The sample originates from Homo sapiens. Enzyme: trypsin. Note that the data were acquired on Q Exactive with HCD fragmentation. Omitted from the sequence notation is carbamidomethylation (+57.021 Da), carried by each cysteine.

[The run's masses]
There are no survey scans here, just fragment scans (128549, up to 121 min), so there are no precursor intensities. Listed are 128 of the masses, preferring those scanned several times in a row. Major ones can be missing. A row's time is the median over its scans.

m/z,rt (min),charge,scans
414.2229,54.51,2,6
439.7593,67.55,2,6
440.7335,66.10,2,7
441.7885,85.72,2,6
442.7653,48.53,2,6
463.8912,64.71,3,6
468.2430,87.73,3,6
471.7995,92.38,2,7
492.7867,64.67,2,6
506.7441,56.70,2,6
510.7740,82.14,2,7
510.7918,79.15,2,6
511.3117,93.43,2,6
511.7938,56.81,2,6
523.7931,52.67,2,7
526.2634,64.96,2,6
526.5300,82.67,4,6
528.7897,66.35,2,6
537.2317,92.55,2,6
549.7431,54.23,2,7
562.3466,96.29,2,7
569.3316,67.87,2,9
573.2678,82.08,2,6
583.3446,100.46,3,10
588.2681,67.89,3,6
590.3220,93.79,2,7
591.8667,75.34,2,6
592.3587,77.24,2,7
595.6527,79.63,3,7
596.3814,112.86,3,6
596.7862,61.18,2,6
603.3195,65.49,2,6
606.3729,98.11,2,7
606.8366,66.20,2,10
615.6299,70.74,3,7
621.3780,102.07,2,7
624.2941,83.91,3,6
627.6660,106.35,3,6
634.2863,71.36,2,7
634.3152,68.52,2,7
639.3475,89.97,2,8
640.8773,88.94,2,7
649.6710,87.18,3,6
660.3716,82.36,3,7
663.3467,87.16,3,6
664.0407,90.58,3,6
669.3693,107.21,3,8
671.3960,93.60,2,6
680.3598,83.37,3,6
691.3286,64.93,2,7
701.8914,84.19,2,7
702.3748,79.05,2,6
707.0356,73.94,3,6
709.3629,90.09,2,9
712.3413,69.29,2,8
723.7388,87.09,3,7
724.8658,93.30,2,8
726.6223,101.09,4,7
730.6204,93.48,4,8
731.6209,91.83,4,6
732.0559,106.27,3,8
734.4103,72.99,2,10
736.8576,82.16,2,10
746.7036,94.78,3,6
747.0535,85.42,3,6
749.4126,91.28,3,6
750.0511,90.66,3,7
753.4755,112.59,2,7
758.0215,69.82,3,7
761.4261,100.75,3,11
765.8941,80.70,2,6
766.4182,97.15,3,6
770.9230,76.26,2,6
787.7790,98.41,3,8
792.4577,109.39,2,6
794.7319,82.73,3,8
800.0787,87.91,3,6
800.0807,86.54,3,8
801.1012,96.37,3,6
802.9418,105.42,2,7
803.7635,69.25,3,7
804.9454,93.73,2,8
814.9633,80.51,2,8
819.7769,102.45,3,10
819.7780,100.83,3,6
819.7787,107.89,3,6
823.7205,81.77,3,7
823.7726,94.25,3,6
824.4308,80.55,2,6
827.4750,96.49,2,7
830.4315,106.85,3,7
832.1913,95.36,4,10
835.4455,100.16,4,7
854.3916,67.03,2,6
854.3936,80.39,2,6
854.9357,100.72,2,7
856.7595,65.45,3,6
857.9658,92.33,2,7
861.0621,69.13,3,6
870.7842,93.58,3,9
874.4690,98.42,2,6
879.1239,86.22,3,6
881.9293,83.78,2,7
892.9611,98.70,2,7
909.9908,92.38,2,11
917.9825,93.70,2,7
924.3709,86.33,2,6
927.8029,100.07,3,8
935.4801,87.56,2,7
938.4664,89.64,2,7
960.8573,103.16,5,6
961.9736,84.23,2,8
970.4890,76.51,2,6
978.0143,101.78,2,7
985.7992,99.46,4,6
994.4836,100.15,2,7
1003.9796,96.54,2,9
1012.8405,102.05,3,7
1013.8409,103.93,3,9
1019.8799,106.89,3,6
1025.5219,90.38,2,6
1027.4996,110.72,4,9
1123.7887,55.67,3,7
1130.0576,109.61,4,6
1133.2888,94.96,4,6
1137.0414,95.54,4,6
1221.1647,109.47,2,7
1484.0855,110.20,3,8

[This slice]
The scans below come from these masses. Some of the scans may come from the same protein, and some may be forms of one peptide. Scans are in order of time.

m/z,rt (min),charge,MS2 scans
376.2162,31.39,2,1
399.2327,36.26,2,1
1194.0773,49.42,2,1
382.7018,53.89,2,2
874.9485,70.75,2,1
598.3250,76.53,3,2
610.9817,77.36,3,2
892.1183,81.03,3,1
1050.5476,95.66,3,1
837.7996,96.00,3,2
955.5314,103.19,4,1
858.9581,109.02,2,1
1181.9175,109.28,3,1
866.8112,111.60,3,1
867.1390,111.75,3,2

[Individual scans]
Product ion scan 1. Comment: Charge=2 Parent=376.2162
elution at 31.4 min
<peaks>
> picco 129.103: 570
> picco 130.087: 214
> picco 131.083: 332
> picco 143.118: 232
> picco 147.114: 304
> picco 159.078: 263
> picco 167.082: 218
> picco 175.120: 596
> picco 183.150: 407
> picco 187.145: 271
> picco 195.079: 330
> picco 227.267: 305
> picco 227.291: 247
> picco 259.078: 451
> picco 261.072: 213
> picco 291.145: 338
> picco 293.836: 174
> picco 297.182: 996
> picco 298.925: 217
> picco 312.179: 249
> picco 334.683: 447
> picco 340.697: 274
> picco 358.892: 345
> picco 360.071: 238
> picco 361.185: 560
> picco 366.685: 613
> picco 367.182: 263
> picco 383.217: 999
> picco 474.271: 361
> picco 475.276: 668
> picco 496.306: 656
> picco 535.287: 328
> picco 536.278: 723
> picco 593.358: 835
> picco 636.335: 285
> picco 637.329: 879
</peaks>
Candidate: ASPLAHR
Match probability: 0.99
From: TBC1 domain family member 10B (TBC1D10B, Q4KMP7)
Peaks accounted for: a2 131.083 | b2 159.078 | y1 175.120 | y5++ 297.182 | y2 312.179 | y6++ 340.697 | y3 383.217 | y4 496.306 | y5 593.358

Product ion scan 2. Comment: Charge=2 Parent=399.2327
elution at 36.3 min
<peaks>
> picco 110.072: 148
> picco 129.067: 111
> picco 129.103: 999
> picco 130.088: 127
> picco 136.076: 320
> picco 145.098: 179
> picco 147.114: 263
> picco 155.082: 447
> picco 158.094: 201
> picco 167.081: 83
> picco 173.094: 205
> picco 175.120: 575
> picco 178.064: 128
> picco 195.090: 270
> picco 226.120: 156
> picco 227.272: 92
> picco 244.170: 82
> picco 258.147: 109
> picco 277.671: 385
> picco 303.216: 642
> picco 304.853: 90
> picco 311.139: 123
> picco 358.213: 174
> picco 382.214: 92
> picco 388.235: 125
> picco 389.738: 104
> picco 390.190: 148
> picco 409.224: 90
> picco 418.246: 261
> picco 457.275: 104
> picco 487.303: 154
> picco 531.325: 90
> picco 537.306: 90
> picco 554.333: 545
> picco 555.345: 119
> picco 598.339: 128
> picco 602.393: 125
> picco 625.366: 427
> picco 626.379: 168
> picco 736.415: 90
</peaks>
Candidate: ATAPVGGPK
Match probability: 0.95
From: Aurora kinase A (AURKA, O14965)
Peaks accounted for: y1-H2O 129.103 | y1-NH3 130.088 | a2 145.098 | y1 147.114 | b2-H2O 155.082 | b2 173.094 | b3-H2O 226.120 | y2 244.170 | y6++ 277.671 | y4 358.213 | y5 457.275 | y6-NH3 537.306 | y6 554.333 | y7 625.366

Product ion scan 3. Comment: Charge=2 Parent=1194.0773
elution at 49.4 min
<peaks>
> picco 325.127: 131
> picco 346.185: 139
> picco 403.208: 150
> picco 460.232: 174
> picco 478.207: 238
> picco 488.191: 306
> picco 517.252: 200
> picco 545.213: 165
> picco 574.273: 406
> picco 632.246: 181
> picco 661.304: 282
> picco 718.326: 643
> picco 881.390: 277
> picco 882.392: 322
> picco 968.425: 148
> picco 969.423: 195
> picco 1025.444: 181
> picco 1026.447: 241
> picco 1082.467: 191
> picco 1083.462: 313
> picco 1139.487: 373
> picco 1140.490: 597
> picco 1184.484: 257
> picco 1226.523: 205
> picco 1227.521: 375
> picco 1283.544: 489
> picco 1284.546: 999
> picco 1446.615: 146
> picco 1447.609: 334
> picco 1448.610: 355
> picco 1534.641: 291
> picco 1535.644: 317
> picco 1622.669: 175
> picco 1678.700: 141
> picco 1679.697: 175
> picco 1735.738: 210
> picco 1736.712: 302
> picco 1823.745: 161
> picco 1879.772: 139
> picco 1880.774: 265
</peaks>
Candidate: MSYYSHLSGGLGCGLAVAVTMGR
Match probability: 0.90
From: Putative keratin-associated protein 20-4 (KRTAP20-4, Q3LI62), a common contaminant
Peaks accounted for: b4 545.213 | b5 632.246 | b7 882.392 | b8 969.423 | b9 1026.447 | b10 1083.462

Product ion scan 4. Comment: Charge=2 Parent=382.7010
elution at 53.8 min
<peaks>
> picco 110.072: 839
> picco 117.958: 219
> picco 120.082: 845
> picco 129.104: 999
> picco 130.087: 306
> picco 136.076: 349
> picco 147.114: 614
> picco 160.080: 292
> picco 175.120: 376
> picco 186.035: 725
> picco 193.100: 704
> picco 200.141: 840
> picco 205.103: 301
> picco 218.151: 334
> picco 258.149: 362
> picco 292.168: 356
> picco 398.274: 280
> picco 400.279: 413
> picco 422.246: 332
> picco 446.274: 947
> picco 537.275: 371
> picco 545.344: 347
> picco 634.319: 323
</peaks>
Candidate: no peptide assigned

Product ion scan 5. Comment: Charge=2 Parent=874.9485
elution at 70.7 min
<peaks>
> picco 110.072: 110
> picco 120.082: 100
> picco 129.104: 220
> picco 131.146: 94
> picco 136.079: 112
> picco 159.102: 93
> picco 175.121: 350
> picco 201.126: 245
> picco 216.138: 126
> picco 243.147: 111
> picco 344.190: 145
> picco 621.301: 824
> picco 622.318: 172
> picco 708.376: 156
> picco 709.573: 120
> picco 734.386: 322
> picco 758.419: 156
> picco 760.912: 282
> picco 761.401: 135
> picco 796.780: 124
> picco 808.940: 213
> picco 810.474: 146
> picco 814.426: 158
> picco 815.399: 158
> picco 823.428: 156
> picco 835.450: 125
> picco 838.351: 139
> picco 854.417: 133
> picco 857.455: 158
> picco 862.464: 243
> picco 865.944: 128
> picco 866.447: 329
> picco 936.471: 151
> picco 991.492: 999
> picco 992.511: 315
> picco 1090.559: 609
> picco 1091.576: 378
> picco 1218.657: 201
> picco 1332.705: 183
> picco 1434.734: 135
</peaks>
Candidate: DISTNKVEQIPYGER
Match probability: 0.99
From: YLP motif-containing protein 1 (YLPM1, P49750)
Peaks accounted for: imm. Y 136.079 | y1 175.121 | a2 201.126 | internal NK 243.147 | y5 621.301 | y12-H2O++ 708.376 | y6 734.386 | b7 758.419 | y14-NH3++ 808.940 | y7 862.464 | parent-H2O++ 865.944 | parent-NH3++ 866.447 | y8 991.492 | y9 1090.559 | y10 1218.657 | y11 1332.705

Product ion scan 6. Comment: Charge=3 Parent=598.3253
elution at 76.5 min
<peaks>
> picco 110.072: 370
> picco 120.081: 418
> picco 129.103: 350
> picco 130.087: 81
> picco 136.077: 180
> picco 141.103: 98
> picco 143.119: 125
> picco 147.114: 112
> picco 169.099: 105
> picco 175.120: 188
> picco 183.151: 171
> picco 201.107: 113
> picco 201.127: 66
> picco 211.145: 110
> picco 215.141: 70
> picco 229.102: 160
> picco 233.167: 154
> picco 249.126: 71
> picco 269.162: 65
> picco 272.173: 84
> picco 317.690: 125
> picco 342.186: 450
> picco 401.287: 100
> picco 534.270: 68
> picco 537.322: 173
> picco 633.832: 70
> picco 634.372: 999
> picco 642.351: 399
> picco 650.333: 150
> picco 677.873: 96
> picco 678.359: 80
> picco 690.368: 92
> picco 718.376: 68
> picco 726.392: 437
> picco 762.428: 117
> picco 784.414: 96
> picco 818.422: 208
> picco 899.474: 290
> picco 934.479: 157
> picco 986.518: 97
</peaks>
Candidate: MPLPAPSLSHQPPPAPR
Match probability: 0.99
From: YLP motif-containing protein 1 (YLPM1, P49750)
Peaks accounted for: imm. H 110.072 | internal PA-CO 141.103 | internal PA 169.099 | y1 175.120 | internal PL-CO 183.151 | a2 201.107 | internal PL 211.145 | b2 229.102 | y5++ 269.162 | y2 272.173 | y6++ 317.690 | b3 342.186 | y5 537.322 | y12-NH3++ 633.832 | y6 634.372 | y12++ 642.351 | internal PSLSHQ 650.333 | y13++ 677.873 | y14++ 726.392 | y7 762.428 | y9 986.518

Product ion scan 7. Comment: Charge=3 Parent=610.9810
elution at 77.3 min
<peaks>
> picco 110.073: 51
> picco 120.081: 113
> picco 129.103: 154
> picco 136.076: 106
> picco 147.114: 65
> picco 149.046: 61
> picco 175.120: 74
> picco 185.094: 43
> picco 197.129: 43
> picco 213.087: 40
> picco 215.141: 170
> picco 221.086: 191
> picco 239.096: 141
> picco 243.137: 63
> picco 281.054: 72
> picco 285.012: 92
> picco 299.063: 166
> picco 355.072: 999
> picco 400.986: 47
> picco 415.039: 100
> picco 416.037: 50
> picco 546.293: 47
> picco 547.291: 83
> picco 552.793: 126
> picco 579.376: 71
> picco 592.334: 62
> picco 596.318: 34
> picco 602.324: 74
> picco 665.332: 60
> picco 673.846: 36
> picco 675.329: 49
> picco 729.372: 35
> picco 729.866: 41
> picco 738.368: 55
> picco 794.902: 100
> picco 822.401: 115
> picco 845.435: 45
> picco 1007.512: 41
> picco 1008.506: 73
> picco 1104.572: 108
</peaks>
Candidate: ELLEQNPGKFEELER
Match probability: 0.99
From: TBC1 domain family member 10B (TBC1D10B, Q4KMP7)
Peaks accounted for: imm. F 120.081 | y1 175.120 | a2 215.141 | b2 243.137 | y4 546.293 | y9++ 552.793 | y11-NH3++ 665.332 | y11++ 673.846 | y5 675.329 | y12-H2O++ 729.372 | y12-NH3++ 729.866 | y12++ 738.368 | y13++ 794.902 | y6 822.401 | y8 1007.512 | y9 1104.572

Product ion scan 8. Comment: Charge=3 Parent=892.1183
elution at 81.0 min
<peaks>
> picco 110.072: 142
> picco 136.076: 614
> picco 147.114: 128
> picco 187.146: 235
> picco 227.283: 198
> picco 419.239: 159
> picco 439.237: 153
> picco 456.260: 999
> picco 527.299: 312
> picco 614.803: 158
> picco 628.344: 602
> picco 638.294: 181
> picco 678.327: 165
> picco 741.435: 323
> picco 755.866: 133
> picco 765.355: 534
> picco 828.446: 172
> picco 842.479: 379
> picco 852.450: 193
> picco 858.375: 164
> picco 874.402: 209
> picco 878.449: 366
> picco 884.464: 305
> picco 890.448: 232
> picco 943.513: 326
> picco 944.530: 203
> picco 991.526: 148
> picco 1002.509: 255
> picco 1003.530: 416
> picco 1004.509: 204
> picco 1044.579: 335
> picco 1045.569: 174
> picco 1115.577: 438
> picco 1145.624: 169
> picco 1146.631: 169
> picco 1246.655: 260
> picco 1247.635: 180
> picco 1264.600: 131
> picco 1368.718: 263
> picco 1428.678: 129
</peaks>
Candidate: PAHLLQDDISSSYTTTTTITAPPSR selected as M+1
Match probability: 0.50
Could also be: PAHLLQ[Deamidated]DDISSSYTTTTTITAPPSR (prob. 0.20)
Either deamidation, or the instrument picked a heavier isotope.
From: Stearoyl-CoA desaturase (SCD, O00767), if the peptide is right
Peaks accounted for, assuming the first: imm. H 110.072 | imm. Y 136.076 | b4 419.239 | y4-NH3 439.237 | y4 456.260 | y5 527.299 | y6 628.344 | y7 741.435 | b14-H2O++ 755.866 | y8 842.479 | b8 890.448 | y9 943.513 | b9 1003.530 | y10 1044.579 | y11 1145.624 | y11 iso1 1146.631 | y12 1246.655 | b12 1264.600

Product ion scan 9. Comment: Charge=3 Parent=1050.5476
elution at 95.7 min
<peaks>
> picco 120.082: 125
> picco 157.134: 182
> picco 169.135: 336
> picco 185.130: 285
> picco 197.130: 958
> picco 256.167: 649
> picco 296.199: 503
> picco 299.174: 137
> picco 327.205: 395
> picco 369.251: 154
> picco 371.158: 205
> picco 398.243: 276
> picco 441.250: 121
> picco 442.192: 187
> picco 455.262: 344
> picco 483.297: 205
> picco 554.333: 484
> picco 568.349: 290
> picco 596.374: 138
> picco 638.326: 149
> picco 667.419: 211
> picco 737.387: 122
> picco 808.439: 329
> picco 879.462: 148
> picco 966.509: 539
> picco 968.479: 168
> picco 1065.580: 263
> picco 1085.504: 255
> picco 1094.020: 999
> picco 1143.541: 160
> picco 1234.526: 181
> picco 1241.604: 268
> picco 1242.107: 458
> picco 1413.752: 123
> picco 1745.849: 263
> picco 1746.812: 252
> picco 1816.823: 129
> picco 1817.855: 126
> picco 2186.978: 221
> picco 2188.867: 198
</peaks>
Candidate: KPSIAAVVGSMDAHPNRYCATVRVQQHR selected as M+1
Match probability: 0.60
From: Protein argonaute-2 (AGO2, Q9UKV8), if the peptide is right
Peaks accounted for: b6 568.349 | b7 667.419 | b23++ 1241.604 | b23++ iso1 1242.107

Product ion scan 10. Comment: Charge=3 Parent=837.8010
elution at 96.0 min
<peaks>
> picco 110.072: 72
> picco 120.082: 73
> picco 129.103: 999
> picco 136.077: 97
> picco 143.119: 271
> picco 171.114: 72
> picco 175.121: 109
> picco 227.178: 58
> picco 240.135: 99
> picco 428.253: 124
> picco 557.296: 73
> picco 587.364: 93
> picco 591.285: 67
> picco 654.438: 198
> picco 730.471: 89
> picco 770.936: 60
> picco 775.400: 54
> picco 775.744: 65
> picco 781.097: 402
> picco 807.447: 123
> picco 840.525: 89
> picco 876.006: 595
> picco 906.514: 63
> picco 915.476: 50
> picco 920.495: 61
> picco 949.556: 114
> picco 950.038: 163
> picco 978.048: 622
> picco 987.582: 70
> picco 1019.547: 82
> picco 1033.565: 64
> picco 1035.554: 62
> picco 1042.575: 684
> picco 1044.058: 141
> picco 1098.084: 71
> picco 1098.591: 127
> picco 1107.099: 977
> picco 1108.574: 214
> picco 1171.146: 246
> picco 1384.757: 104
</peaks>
Candidate: AVKEEGFPIRPHYFWPLLVGR
Match probability: 0.99
From: Leucine-rich PPR motif-containing protein, mitochondrial (LRPPRC, P42704)
Peaks accounted for: imm. H 110.072 | imm. F 120.082 | imm. Y 136.077 | a2 143.119 | b2 171.114 | y1 175.121 | internal LL 227.178 | b4 428.253 | b5 557.296 | y6 654.438 | y12++ 770.936 | y19+++ 781.097 | y7 840.525 | y14++ 876.006 | y15++ 949.556 | y16++ 978.048 | y8 987.582 | y17-H2O++ 1033.565 | y17++ 1042.575 | y18-H2O++ 1098.084 | y18-NH3++ 1098.591 | y18++ 1107.099 | y19++ 1171.146 | y11 1384.757

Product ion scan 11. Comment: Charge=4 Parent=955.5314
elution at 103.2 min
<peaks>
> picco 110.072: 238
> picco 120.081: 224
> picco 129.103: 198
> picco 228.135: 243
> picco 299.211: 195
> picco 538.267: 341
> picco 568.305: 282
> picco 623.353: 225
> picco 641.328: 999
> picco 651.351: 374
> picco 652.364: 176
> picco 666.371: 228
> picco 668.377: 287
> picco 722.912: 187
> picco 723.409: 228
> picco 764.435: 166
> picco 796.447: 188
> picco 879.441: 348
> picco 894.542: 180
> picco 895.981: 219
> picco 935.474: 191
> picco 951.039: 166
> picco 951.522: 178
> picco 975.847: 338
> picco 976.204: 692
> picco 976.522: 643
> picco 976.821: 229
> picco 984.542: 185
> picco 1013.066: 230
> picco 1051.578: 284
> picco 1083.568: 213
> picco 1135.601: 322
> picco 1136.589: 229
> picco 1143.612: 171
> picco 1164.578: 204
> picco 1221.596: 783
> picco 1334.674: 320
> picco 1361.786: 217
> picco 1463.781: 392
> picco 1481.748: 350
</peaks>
Candidate: LGGVNNILLPQGRPPVFQQPVIFLGADVTHPPAGDGK
Match probability: 0.90
From: Protein argonaute-2 (AGO2, Q9UKV8)
Peaks accounted for: imm. H 110.072 | imm. F 120.081 | y1-H2O 129.103 | b3 228.135 | b6-NH3 538.267 | y7 641.328 | b7-NH3 651.351 | b7 668.377 | b8-NH3 764.435 | y9 879.441 | b9 894.542 | y18++ 895.981 | b18++ 951.039 | y28+++ 975.847 | y12 1164.578 | y13 1221.596 | y14 1334.674 | y15 1481.748

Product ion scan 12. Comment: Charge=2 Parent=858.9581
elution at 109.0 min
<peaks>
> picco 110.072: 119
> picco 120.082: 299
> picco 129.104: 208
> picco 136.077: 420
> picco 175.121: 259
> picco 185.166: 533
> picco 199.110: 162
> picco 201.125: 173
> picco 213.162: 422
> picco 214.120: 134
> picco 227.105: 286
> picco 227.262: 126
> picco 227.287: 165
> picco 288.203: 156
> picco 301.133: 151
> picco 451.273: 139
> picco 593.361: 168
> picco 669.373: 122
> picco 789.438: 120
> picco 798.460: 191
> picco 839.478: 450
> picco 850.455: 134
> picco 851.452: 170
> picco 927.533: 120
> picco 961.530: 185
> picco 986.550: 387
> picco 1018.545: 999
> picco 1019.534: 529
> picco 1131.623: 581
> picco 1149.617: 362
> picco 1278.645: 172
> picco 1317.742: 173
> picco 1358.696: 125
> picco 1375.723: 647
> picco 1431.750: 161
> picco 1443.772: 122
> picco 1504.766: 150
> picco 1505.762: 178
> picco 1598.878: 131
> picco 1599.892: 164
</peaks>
Candidate: VIEPQ[Deamidated]YFGLAYLFR
Match probability: 0.99
From: Leucine-rich PPR motif-containing protein, mitochondrial (LRPPRC, P42704)
Peaks accounted for: imm. F 120.082 | imm. Y 136.077 | y1 175.121 | a2 185.166 | internal EP-CO 199.110 | b2 213.162 | internal EP 227.105 | y5 669.373 | y7 839.478 | parent-NH3++ 850.455 | y8 986.550 | y9 1149.617 | y10 1278.645 | y11-NH3 1358.696 | y11 1375.723 | y12 1504.766 | y12 iso1 1505.762

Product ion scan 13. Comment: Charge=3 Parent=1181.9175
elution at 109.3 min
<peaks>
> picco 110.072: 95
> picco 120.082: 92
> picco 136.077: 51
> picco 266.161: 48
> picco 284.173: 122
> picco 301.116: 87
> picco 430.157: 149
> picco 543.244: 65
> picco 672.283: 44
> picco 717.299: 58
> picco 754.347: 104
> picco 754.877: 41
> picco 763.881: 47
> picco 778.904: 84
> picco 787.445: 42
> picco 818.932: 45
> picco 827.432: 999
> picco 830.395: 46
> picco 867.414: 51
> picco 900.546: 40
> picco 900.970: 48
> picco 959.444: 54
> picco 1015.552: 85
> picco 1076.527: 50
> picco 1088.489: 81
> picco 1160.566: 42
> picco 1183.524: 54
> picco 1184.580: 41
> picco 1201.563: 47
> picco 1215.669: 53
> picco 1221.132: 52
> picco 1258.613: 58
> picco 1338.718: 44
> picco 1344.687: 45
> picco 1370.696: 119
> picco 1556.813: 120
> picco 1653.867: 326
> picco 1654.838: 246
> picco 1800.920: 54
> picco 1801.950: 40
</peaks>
Candidate: DNAELEKLIQERSQQQEPLLCPSYQSYFK selected as M+2
Match probability: 0.85
From: Keratin, type I cuticular Ha4 (KRT34, O76011) (or a close relative), a common contaminant
Peaks accounted for: imm. F 120.082 | imm. Y 136.077 | b3 301.116 | b4 430.157 | b5 543.244 | b6 672.283 | b13-H2O++ 754.877 | b13++ 763.881 | b14-H2O++ 818.932 | y20++ 1258.613 | y25++ 1556.813 | b14 1654.838

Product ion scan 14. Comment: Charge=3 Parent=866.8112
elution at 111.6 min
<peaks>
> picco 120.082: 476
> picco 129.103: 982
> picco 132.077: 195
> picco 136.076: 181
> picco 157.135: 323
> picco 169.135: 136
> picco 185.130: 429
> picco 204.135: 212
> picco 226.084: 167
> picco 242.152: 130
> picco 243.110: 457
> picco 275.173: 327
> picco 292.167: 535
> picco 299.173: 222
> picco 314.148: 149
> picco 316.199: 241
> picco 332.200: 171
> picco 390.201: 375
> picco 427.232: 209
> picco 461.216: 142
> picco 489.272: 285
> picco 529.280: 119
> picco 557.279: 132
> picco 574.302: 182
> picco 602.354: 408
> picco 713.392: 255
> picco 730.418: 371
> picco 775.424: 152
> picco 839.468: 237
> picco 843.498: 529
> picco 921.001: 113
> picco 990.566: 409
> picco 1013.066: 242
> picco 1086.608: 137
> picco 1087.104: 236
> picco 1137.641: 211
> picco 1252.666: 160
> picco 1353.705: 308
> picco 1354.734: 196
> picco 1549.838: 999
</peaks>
Candidate: LANQFAIYKPVTDFFLQLVDAGK
Match probability: 0.99
From: Leucine-rich PPR motif-containing protein, mitochondrial (LRPPRC, P42704)
Peaks accounted for: imm. F 120.082 | y1-H2O 129.103 | imm. Y 136.076 | a2 157.135 | b2 185.130 | y2 204.135 | internal LQ 242.152 | internal NQ 243.110 | y3 275.173 | internal YK 292.167 | b3 299.173 | internal ANQ 314.148 | internal FAI 332.200 | y4 390.201 | b4 427.232 | internal ANQF 461.216 | y5 489.272 | b5-NH3 557.279 | b5 574.302 | y6 602.354 | y7-NH3 713.392 | y7 730.418 | y14++ 775.424 | y15++ 839.468 | y8 843.498 | y16++ 921.001 | y9 990.566 | y18++ 1013.066 | y10 1137.641 | y11 1252.666 | y12 1353.705 | y14 1549.838

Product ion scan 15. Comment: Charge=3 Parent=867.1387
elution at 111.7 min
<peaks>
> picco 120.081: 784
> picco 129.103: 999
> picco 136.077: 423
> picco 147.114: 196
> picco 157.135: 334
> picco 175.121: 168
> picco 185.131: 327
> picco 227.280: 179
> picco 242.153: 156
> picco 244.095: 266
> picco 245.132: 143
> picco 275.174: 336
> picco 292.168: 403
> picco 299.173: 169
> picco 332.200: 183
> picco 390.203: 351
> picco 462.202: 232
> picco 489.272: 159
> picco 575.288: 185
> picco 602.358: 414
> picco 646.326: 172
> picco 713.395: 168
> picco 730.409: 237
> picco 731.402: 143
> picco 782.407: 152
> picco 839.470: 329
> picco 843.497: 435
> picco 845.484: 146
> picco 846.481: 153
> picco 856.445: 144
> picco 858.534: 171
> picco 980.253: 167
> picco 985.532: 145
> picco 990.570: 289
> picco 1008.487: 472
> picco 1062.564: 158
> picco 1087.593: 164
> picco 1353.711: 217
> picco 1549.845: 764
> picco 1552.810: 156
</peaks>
Relative to scan 14, this peptide measures about 0.98 Da heavier. The peaks in common include that scan's y5, y6, y7, y8, y9, y12, y14 and y15++. Shifted by that mass: that scan's b5 to 575.288.
Candidate: LANQ[Deamidated]FAIYKPVTDFFLQLVDAGK
Match probability: 0.80
Could also be: LAN[Deamidated]QFAIYKPVTDFFLQLVDAGK (prob. 0.10); LANQFAIYKPVTDFFLQLVDAGK selected as M+1 (prob. 0.05)
From: Leucine-rich PPR motif-containing protein, mitochondrial (LRPPRC, P42704)
Peaks accounted for, assuming the first: imm. F 120.081 | y1-H2O 129.103 | imm. Y 136.077 | y1 147.114 | a2 157.135 | b2 185.131 | internal LQ 242.153 | internal NQ[Deamidated] 244.095 | y3 275.174 | internal YK 292.168 | b3 299.173 | internal FAI 332.200 | y4 390.203 | internal ANQ[Deamidated]F 462.202 | y5 489.272 | b5 575.288 | y6 602.358 | b6 646.326 | y7-NH3 713.395 | y7 730.409 | y15++ 839.470 | y8 843.497 | y9 990.570 | y12 1353.711 | y14 1549.845

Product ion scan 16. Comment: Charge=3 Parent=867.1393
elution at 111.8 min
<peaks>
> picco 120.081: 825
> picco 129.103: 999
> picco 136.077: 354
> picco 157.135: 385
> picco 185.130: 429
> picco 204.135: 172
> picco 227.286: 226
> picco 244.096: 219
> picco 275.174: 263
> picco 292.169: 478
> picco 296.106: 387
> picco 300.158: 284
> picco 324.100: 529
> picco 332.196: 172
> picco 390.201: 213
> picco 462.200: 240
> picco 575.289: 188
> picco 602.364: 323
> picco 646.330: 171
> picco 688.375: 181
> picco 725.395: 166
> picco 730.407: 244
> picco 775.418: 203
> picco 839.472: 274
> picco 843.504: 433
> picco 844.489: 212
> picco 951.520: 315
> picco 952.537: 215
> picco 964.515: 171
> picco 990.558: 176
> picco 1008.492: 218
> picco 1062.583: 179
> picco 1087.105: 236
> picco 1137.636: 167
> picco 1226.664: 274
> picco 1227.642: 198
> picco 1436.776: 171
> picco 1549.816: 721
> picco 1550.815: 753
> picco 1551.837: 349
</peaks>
Compared with scan 14, this peptide measures about 0.98 Da heavier. Shared peaks include scan 14's y6, y7, y8, y9, y10, y14, y14++ and y15++. Shifted by that mass: that scan's b3 to 300.158, b5 to 575.289.
Candidate: LAN[Deamidated]QFAIYKPVTDFFLQLVDAGK
Match probability: 0.95
From: Leucine-rich PPR motif-containing protein, mitochondrial (LRPPRC, P42704)
Peaks accounted for: imm. F 120.081 | y1-H2O 129.103 | imm. Y 136.077 | a2 157.135 | b2 185.130 | y2 204.135 | internal N[Deamidated]Q 244.096 | y3 275.174 | internal YK 292.169 | b3 300.158 | y4 390.201 | internal AN[Deamidated]QF 462.200 | b5 575.289 | y6 602.364 | b6 646.330 | y7 730.407 | y14++ 775.418 | y15++ 839.472 | y8 843.504 | y9 990.558 | y10 1137.636 | y14 1549.816 | y14 iso1 1550.815

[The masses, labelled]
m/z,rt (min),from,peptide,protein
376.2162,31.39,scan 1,ASPLAHR,TBC1D10B
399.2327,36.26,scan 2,ATAPVGGPK,AURKA
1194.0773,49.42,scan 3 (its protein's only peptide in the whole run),MSYYSHLSGGLGCGLAVAVTMGR,"KRTAP20-4, a contaminant (rests on one peptide)"
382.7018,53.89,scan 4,no label,-
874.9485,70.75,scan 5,DISTNKVEQIPYGER,YLPM1
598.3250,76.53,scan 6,MPLPAPSLSHQPPPAPR,YLPM1
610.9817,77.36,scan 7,ELLEQNPGKFEELER,TBC1D10B
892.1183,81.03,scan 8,PAHLLQDDISSSYTTTTTITAPPSR selected as M+1 (only a guess),"SCD, if the peptide is right"
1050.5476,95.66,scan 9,KPSIAAVVGSMDAHPNRYCATVRVQQHR selected as M+1 (uncertain),"AGO2, if the peptide is right"
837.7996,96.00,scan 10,AVKEEGFPIRPHYFWPLLVGR,LRPPRC
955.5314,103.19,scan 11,LGGVNNILLPQGRPPVFQQPVIFLGADVTHPPAGDGK,AGO2
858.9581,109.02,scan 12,VIEPQ[Deamidated]YFGLAYLFR,LRPPRC
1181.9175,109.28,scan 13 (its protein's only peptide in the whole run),DNAELEKLIQERSQQQEPLLCPSYQSYFK selected as M+2,"KRT34 (or a close relative), a contaminant (rests on one peptide)"
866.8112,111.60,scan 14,LANQFAIYKPVTDFFLQLVDAGK,LRPPRC
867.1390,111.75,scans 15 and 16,LAN[Deamidated]QFAIYKPVTDFFLQLVDAGK,LRPPRC

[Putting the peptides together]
- Scans 1 and 7: 2 peptides of TBC1 domain family member 10B (TBC1D10B, Q4KMP7). These scans cover residues 378-392 and 501-507 of its 808 residues.
- Scans 5 and 6: 2 peptides of YLP motif-containing protein 1 (YLPM1, P49750). These scans cover residues 1647-1661 and 1793-1809 of its 2146 residues.
- Scans 10, 12, 14, 15 and 16: 3 peptides of Leucine-rich PPR motif-containing protein, mitochondrial (LRPPRC, P42704). These scans cover residues 429-449, 1210-1223 and 1244-1266 of its 1394 residues.